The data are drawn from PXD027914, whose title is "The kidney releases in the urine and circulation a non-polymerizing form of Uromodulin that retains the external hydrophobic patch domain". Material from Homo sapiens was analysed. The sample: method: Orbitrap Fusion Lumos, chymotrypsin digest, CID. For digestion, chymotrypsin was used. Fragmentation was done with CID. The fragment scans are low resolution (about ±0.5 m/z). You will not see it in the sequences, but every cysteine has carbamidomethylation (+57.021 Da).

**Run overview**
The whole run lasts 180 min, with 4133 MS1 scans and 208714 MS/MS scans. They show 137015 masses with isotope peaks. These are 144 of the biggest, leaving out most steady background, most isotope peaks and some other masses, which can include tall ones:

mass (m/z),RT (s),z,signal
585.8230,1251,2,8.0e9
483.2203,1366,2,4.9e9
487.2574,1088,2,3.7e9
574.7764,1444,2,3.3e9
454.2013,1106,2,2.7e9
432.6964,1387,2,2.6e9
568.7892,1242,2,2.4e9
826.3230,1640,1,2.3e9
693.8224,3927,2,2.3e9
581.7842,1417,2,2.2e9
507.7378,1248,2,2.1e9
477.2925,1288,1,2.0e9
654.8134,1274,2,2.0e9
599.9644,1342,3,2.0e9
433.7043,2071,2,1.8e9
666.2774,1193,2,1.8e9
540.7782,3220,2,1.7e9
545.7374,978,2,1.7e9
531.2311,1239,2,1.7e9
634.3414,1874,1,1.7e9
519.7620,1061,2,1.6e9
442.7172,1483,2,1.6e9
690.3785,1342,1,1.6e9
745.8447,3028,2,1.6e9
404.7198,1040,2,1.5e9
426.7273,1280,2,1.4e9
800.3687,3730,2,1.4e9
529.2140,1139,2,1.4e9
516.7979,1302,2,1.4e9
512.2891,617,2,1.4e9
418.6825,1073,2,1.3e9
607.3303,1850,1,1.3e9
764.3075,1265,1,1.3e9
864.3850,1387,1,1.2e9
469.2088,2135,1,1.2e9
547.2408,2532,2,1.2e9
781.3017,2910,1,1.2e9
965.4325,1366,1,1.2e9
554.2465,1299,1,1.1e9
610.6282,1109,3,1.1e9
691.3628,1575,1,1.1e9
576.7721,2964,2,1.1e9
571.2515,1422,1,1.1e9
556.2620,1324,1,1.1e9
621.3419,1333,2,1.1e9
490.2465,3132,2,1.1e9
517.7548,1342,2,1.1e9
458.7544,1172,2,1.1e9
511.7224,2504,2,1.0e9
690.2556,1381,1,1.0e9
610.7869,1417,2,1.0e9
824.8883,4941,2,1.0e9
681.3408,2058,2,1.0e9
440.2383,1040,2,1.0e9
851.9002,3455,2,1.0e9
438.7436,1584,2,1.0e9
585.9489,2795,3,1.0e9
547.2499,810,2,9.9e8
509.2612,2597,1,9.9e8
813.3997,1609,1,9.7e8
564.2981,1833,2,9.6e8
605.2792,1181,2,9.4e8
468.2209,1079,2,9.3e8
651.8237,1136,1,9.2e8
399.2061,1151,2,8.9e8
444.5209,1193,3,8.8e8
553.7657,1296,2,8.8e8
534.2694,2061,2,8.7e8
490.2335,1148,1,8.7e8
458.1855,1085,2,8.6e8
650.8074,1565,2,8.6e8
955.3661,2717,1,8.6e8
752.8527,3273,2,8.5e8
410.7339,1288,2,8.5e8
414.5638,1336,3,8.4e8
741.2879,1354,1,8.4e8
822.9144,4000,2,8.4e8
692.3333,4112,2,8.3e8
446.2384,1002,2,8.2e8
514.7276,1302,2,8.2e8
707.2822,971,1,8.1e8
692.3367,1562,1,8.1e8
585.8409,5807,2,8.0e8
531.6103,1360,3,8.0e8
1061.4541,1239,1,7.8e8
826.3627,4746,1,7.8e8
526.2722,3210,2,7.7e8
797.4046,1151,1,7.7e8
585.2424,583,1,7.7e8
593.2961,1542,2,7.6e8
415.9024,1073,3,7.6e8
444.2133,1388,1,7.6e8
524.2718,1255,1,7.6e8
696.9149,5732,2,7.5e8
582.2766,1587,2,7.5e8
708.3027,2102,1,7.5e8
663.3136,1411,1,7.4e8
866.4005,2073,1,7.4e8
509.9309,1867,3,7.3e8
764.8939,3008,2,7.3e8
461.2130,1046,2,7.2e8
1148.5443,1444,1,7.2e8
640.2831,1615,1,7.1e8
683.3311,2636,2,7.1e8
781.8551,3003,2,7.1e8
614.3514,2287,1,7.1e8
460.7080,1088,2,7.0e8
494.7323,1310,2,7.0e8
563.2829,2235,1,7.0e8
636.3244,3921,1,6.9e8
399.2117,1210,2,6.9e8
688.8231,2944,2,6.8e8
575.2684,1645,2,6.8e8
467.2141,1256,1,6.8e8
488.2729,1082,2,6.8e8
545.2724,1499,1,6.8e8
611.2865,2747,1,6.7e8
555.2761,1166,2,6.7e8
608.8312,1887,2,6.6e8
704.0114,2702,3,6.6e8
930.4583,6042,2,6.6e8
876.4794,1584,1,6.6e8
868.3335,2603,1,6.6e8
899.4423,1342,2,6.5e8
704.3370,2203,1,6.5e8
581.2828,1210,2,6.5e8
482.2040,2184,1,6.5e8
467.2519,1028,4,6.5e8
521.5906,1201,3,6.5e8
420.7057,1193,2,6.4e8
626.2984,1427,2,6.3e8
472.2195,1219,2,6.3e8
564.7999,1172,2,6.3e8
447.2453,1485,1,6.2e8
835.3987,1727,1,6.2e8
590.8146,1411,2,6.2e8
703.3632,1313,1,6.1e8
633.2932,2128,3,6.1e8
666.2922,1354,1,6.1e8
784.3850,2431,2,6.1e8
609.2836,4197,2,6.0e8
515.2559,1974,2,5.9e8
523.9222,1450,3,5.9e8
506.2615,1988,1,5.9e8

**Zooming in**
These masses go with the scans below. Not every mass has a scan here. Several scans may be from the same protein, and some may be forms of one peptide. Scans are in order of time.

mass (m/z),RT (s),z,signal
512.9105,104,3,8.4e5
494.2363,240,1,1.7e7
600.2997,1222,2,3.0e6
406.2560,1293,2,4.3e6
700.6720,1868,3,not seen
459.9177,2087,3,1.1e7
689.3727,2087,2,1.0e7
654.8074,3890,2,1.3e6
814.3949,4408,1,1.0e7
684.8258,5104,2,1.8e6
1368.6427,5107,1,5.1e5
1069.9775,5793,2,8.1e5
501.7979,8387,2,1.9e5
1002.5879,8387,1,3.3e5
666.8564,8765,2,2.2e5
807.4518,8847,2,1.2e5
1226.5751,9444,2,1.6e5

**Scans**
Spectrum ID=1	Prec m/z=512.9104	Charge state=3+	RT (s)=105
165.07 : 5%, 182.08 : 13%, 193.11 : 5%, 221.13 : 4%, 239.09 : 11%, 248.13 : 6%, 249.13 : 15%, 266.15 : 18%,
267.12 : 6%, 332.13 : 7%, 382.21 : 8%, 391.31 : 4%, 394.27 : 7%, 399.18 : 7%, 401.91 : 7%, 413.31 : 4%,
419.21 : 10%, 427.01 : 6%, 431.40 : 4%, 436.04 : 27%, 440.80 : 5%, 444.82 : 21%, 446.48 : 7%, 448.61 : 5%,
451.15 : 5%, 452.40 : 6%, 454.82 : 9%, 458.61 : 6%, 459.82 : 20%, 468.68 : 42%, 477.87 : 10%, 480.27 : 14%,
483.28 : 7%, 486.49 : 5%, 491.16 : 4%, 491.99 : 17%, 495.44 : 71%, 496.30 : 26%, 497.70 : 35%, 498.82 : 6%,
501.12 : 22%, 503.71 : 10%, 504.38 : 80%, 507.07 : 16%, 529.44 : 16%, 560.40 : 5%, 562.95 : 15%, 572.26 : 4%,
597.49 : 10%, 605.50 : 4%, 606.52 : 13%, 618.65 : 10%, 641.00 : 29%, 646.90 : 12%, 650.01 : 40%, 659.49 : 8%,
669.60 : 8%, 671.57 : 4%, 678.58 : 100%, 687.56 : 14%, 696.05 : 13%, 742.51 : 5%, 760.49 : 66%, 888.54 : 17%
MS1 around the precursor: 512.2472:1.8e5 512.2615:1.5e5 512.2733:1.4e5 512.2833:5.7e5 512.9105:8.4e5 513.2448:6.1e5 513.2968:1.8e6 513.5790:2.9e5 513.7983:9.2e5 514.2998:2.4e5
Best match: none found

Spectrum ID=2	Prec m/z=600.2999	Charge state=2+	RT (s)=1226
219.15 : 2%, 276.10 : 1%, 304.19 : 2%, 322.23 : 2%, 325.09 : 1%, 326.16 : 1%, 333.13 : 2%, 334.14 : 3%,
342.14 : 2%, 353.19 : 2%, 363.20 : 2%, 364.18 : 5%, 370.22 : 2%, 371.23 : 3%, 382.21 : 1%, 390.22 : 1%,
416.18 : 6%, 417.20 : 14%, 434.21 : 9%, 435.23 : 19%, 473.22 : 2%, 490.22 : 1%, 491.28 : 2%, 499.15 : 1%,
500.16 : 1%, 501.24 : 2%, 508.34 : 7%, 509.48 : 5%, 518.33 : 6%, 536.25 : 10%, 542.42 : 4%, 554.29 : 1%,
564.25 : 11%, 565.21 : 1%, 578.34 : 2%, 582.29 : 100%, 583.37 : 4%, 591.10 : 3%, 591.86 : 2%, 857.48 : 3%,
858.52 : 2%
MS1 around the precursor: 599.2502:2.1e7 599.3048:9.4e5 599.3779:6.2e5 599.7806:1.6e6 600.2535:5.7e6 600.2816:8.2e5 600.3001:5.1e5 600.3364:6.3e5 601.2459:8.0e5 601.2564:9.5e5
Best match: no confident match

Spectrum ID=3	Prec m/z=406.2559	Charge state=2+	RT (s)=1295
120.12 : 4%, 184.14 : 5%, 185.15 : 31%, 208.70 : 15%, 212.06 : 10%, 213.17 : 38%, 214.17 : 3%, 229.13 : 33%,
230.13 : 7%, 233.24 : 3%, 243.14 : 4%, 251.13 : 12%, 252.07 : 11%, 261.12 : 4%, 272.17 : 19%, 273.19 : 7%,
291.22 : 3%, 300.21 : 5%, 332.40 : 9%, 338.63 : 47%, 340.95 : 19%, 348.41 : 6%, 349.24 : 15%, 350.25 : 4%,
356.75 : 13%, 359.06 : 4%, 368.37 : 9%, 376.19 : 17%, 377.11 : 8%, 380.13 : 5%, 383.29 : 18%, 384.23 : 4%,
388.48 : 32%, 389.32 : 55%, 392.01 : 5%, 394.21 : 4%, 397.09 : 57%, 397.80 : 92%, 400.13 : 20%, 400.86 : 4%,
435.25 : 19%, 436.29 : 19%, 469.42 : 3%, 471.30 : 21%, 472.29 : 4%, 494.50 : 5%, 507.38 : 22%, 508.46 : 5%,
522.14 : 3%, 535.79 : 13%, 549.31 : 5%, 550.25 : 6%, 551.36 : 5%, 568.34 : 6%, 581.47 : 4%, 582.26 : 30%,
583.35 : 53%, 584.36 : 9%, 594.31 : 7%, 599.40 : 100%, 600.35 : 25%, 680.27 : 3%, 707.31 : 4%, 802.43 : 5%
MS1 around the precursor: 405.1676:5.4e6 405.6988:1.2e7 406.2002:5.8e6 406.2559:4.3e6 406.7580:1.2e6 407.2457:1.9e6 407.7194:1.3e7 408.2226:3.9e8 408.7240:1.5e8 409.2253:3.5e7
Best match: VIQKNPL, fairly confident, 95%
Protein: Bile salt-activated lipase (CEL, P19835)
Fragment matches: y5 at 599.40, precursor-H2O 2+ at 397.09, b5 at 583.35, b2 at 213.17, y2 at 229.13, a2 at 185.15, y5 M+1 at 600.35, y4 at 471.30, b6 2+ at 340.95, y6 2+ at 356.75, b5 M+1 at 584.36, y5 2+ at 300.21, y4 M+1 at 472.29, b4 at 469.42, b6 at 680.27

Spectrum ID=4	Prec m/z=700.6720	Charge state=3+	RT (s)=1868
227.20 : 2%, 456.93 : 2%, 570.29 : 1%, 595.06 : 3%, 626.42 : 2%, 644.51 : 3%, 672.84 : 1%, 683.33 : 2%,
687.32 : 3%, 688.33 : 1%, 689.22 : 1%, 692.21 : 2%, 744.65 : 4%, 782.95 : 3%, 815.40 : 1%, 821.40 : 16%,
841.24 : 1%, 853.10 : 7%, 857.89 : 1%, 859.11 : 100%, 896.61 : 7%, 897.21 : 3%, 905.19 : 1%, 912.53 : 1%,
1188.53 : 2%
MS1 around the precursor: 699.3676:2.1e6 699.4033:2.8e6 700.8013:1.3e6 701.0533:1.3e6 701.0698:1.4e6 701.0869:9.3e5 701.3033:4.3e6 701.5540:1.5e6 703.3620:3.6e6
Best match: RKEASDPQPEEADGGLKSW, tentative, 60%; or other, tentative, 40%
Protein: F-actin-capping protein subunit alpha-1 (CAPZA1, P52907), if the peptide is right
Fragment matches: y11 2+ at 595.06, b6 at 687.32, b8 2+ at 456.93, y11 at 1188.53, b8 at 912.53, b6 M+1 at 688.33

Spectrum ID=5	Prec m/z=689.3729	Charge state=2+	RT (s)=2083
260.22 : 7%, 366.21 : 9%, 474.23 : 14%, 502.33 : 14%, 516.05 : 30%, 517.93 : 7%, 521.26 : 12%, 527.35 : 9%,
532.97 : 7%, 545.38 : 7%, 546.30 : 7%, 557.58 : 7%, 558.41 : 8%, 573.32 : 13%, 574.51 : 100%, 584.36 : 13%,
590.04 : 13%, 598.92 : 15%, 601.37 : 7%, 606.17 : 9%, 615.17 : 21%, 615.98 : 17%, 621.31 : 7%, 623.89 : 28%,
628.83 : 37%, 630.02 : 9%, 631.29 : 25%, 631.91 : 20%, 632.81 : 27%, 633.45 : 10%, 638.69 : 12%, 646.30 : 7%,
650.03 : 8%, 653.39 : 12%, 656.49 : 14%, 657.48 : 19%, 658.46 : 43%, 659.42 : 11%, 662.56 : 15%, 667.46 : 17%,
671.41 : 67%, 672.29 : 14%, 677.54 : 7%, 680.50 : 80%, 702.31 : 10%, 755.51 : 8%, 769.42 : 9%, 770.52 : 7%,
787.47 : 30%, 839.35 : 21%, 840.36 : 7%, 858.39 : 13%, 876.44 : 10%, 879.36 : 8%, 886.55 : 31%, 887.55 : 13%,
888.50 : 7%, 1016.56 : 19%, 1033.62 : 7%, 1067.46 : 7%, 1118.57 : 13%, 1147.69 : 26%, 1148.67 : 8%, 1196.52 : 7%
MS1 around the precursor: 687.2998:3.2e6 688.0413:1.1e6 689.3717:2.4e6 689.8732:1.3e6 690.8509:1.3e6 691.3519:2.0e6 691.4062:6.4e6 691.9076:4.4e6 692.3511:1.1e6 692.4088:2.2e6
Best match: TEGGFVEGVNKKL, confident, 99%
Protein: Bile salt-activated lipase (CEL, P19835)
Fragment matches: y11 2+ at 574.51, precursor-H2O 2+ at 680.50, y6 at 658.46, y8 at 886.55, y7 at 787.47, b12 2+ at 623.89, y11 at 1147.69, y9-NH3 at 1016.56, b5-H2O at 474.23, y4 at 502.33, b11 at 1118.57, y5-NH3 at 584.36, b6-H2O at 573.32, b9-H2O at 858.39, y8 M+1 at 887.55, y6 M+1 at 659.42, b9 at 876.44, b7-H2O at 702.31, y7-H2O at 769.42, y11 M+1 at 1148.67, y5 at 601.37, y9 at 1033.62, y10 2+ at 546.30

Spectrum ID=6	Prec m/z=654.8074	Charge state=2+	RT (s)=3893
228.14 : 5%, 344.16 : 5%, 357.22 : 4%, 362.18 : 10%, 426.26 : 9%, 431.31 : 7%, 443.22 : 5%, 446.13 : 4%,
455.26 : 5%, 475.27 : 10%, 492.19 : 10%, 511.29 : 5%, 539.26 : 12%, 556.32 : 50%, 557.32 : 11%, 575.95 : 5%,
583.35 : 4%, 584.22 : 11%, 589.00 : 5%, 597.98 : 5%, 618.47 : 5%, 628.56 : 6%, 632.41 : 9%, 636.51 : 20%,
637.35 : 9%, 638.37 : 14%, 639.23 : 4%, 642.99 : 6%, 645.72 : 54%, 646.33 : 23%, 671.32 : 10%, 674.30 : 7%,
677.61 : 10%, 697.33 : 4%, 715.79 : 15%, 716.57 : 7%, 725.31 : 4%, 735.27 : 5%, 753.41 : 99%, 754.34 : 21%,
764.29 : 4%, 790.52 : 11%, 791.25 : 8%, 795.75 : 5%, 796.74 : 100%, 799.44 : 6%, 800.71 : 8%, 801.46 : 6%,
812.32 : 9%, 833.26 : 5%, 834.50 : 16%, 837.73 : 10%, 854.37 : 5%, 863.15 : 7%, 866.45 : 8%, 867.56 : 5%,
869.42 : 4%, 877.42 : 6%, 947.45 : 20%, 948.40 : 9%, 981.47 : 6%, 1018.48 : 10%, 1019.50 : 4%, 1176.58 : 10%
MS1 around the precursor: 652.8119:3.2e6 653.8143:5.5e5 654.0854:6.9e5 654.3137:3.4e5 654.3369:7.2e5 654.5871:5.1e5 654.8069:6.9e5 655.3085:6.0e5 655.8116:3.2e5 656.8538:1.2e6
Best match: ANAADIDYIAGTN, confident, 99%
Protein: Bile salt-activated lipase (CEL, P19835)
Fragment matches: y7 at 753.41, precursor-H2O 2+ at 645.72, b6 at 556.32, y7 M+1 at 754.34, b9 at 947.45, b8 at 834.50, y6 at 638.37, b6-NH3 at 539.26, b6 M+1 at 557.32, b10 at 1018.48, y5 at 475.27, y4 at 362.18, b12 at 1176.58, b7 at 671.32, b9 M+1 at 948.40, b5-NH3 at 426.26, y8 at 866.45, y9 at 981.47, b5 at 443.22, y4-H2O at 344.16, y7-H2O at 735.27, y8 M+1 at 867.56, b10 M+1 at 1019.50, y6 M+1 at 639.23

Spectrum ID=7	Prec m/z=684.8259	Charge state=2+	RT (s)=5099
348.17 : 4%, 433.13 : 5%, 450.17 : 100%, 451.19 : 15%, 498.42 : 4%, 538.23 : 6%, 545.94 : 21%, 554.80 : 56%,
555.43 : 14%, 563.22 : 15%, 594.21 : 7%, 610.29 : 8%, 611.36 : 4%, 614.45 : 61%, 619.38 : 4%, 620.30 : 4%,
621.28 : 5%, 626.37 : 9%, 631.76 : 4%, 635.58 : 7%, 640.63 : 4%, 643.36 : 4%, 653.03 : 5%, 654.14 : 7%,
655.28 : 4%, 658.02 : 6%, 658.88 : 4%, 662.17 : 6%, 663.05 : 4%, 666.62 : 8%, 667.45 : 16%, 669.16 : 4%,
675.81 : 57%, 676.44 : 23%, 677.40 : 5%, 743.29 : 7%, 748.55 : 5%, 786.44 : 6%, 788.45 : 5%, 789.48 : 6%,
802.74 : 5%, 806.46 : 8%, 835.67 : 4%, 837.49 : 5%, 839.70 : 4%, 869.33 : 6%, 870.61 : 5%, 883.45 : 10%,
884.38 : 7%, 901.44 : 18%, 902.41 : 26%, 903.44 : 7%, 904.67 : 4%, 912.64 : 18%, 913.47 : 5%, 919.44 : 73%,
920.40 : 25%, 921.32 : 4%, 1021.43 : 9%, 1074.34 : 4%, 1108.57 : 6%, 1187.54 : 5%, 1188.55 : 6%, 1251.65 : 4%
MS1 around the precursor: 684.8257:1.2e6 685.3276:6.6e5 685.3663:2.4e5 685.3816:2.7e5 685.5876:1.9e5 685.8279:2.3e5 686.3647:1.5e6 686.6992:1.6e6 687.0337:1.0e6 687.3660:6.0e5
Best match: FLSTGDANLPGNY, confident, 99%
Protein: Bile salt-activated lipase (CEL, P19835)
Fragment matches: y4 at 450.17, b9 at 919.44, precursor-H2O 2+ at 675.81, b9-NH3 or y9-H2O at 902.41, y9 at 920.40, b9-H2O at 901.44, y4 M+1 at 451.19, y5 at 563.22, y10 at 1021.43, b8 at 806.46, y11 at 1108.57, b6 at 621.28, b12 at 1187.54, y4-NH3 at 433.13, b3 at 348.17, y9 M+1 at 921.32

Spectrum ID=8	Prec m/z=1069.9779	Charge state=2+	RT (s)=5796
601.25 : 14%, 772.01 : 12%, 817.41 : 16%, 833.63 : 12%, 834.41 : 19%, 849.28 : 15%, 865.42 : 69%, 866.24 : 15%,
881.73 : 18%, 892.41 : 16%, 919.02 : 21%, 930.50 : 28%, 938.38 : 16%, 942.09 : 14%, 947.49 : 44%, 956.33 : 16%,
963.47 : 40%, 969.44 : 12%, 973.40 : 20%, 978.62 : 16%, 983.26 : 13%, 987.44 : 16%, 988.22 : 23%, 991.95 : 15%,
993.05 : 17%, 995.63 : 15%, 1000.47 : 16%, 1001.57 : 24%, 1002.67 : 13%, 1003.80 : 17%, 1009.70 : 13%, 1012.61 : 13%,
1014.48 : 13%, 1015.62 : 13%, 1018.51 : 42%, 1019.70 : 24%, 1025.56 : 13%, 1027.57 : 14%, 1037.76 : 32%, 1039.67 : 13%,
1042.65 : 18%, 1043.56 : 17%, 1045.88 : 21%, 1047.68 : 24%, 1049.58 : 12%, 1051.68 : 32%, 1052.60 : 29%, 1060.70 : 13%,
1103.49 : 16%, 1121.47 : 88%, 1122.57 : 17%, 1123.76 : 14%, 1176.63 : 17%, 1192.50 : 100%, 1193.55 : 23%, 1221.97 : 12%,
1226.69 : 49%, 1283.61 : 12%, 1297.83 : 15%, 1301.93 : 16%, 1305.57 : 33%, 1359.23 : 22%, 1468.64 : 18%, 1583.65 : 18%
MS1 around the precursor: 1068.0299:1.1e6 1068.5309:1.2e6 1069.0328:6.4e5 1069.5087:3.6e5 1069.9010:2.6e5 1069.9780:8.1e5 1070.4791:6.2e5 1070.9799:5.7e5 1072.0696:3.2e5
Relative to scan 6, this peptide measures about 830.34 Da heavier. Recurring here: scan 6's b8, b9, b10 and b12. Shifted by that mass: scan 6's y4 to 1192.50 (y11 here), y5 to 1305.57 (y12 here), y6 to 1468.64 (y13 here), y7 to 1583.65 (y14 here).
Best match: ANAADIDYIAGTNNM(ox)DGHIF, confident, 99%
Protein: Bile salt-activated lipase (CEL, P19835)
Fragment matches: y11 at 1192.50, y10 at 1121.47, b9 at 947.49, b10 at 1018.51, y8 at 963.47, y12 at 1305.57, b9-NH3 at 930.50, b10 M+1 at 1019.70, y11 M+1 at 1193.55, b8 at 834.41, y13 at 1468.64, y14 at 1583.65, y10 M+1 at 1122.57, b12 at 1176.63, b10-H2O at 1000.47, y10-H2O at 1103.49, b8-NH3 at 817.41, y7 at 849.28, y17 2+ at 942.09

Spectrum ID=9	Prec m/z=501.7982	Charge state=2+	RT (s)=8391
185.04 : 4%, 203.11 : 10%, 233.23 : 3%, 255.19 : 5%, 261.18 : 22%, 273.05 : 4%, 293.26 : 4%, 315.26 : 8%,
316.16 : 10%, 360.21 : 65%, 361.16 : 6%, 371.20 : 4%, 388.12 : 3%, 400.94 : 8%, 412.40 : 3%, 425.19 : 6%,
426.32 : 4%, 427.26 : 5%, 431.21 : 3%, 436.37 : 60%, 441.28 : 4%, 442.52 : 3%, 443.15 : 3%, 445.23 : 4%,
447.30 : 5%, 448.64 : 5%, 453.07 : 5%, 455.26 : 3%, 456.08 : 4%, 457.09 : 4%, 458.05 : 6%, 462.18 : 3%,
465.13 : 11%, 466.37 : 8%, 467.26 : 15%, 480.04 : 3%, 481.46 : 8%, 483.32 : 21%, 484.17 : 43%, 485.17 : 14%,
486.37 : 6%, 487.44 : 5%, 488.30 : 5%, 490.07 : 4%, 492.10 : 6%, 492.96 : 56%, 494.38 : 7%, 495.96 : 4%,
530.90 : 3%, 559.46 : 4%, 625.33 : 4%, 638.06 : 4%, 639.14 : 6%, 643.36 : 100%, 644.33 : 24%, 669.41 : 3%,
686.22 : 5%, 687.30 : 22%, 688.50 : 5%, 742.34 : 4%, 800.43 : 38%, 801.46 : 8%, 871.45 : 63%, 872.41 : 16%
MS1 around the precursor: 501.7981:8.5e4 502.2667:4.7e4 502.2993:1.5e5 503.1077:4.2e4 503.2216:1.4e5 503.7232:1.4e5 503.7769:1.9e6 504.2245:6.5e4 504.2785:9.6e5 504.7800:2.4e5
Best match: FLVPTEIAL, confident, 98%
Protein: Bile salt-activated lipase (CEL, P19835)
Fragment matches: y6 at 643.36, b3 at 360.21, b8 at 871.45, precursor-H2O 2+ at 492.96, b7 at 800.43, y6 M+1 at 644.33, b6 at 687.30, b2 at 261.18, b8 M+1 at 872.41, y3 at 316.16, y2 at 203.11, b7 M+1 at 801.46, b3 M+1 at 361.16, y4-H2O at 427.26, y7 at 742.34, y4 at 445.23, y6-H2O at 625.33, b6-H2O at 669.41, a2 at 233.23

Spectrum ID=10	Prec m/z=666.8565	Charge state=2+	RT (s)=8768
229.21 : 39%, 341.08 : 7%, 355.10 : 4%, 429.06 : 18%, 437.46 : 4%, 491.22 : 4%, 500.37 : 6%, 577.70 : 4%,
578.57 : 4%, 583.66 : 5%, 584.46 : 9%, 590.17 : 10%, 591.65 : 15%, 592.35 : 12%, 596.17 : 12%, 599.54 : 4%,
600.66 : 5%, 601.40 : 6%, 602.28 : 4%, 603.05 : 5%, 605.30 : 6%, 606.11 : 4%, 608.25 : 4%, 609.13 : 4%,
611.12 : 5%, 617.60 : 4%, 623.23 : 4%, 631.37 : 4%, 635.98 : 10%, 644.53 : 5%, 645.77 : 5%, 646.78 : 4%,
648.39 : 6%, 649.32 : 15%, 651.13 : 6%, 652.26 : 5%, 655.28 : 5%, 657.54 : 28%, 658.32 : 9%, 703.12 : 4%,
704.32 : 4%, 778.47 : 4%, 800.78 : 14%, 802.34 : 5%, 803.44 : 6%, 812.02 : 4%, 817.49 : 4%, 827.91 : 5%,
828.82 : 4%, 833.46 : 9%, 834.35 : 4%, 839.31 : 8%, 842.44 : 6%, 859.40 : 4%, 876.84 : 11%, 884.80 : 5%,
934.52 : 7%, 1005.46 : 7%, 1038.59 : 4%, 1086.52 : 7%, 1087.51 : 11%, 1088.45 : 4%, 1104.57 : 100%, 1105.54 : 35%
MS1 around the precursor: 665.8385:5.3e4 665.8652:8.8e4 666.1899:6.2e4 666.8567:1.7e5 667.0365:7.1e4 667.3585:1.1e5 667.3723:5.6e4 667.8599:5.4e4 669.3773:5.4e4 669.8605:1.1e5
Best match: DYVINDLTAVPI, confident, 99%
Protein: Spermine synthase (SMS, P52788)
Fragment matches: b10 at 1104.57, y2 at 229.21, b10 M+1 at 1105.54, b10-NH3 at 1087.51, b7 at 833.46, b8 at 934.52, b10-H2O at 1086.52, b9 at 1005.46, y8 at 842.44, y5 at 500.37, b5 at 605.30, b10-NH3 M+1 at 1088.45, b4 at 491.22, b7 M+1 at 834.35

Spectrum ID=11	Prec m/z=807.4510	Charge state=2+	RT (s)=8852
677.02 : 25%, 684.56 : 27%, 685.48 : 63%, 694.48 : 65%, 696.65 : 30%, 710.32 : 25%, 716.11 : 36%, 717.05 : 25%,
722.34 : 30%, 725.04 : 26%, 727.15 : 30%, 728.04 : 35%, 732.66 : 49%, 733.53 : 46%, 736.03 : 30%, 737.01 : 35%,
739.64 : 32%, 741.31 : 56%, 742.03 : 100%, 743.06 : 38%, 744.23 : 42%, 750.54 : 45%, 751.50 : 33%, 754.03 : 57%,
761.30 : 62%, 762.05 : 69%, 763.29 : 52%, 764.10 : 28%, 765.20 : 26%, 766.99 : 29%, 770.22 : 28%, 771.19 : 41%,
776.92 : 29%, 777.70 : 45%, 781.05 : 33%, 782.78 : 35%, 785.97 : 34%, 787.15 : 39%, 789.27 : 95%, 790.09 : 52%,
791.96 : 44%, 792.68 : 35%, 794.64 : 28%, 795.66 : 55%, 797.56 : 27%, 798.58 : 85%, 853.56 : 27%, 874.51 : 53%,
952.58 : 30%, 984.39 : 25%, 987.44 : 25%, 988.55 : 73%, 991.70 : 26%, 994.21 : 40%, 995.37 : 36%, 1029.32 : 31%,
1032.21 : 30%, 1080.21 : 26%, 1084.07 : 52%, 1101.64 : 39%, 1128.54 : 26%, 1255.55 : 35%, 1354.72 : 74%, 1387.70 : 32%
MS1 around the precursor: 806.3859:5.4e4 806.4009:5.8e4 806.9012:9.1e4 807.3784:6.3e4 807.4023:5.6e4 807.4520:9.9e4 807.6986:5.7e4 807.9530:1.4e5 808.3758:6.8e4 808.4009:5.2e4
Best match: ILGGGDGGILCEIVKL, confident, 99%
Protein: Spermine synthase (SMS, P52788)
Fragment matches: precursor-H2O 2+ at 798.58, b14 at 1354.72, y14 2+ at 694.48, y6 at 761.30, y7 at 874.51, y10 at 1101.64, b13 at 1255.55, y14 at 1387.70, b10 at 853.56, y8 at 987.44

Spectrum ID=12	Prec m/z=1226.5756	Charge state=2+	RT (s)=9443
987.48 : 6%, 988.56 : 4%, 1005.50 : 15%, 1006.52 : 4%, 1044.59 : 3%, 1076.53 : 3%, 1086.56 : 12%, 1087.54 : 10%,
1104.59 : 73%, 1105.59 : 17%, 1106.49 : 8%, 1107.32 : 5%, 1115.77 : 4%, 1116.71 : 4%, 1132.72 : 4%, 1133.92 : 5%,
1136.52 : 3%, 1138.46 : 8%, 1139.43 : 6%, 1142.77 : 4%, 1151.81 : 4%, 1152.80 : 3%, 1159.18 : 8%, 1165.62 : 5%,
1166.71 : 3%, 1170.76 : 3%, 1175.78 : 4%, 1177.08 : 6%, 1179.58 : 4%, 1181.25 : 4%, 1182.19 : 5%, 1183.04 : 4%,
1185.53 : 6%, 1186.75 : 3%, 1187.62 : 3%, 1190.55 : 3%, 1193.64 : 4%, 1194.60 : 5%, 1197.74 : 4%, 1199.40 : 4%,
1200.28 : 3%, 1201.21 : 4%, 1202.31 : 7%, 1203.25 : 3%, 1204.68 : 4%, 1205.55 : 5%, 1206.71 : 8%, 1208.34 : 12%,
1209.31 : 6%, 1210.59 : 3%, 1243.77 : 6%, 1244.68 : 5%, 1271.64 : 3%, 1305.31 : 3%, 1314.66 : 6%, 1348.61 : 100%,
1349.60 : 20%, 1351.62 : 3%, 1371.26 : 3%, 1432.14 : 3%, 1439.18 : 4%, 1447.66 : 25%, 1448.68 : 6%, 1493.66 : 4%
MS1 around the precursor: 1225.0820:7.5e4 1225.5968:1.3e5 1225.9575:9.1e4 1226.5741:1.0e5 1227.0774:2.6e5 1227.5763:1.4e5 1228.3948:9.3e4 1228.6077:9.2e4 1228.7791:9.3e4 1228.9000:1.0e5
Relative to scan 10, the neutral mass is about 1119.44 Da heavier. Shared peaks include that scan's b9 and b10. Shifted by that mass: that scan's y2 to 1348.61 (y12 here).
Best match: DYVINDLTAVPISTSPEEDSTW, tentative, 60%; or other, tentative, 40%
Protein: Spermine synthase (SMS, P52788), if the peptide is right
Fragment matches: y12 at 1348.61, b10 at 1104.59, y13 at 1447.66, y12 M+1 at 1349.60, b10 M+1 at 1105.59, b9 at 1005.50, b10-H2O at 1086.56, y10 at 1138.46, y13 M+1 at 1448.68, b9-H2O at 987.48, b12 at 1314.66, y10 M+1 at 1139.43, b9 M+1 at 1006.52, a10 at 1076.53

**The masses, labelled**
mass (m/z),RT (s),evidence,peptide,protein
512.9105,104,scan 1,unknown,-
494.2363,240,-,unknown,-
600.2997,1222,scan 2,unknown,-
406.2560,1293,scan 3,VIQKNPL,CEL
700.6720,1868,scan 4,RKEASDPQPEEADGGLKSW (uncertain),"CAPZA1, if the peptide is right"
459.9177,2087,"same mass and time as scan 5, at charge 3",TEGGFVEGVNKKL,CEL
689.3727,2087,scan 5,TEGGFVEGVNKKL,CEL
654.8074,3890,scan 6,ANAADIDYIAGTN,CEL
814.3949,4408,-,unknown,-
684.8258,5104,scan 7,FLSTGDANLPGNY,CEL
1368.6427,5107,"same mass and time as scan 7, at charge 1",FLSTGDANLPGNY,CEL
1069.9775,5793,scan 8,ANAADIDYIAGTNNM(ox)DGHIF,CEL
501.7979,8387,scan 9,FLVPTEIAL,CEL
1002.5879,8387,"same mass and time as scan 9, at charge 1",FLVPTEIAL,CEL
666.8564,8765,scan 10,DYVINDLTAVPI,SMS
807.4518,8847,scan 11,ILGGGDGGILCEIVKL,SMS
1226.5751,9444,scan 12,DYVINDLTAVPISTSPEEDSTW (uncertain),"SMS, if the peptide is right"

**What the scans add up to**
- Scans 3, 5, 6, 7, 8 and 9: 6 peptides of Bile salt-activated lipase (CEL, P19835). These scans cover residues 28-40, 170-182, 248-254, 325-344 and 413-421 of its 753 residues.
- Scans 10 and 11: 2 peptides of Spermine synthase (SMS, P52788). These scans cover residues 196-211 and 271-282 of its 366 residues. Scan 12 may belong here too.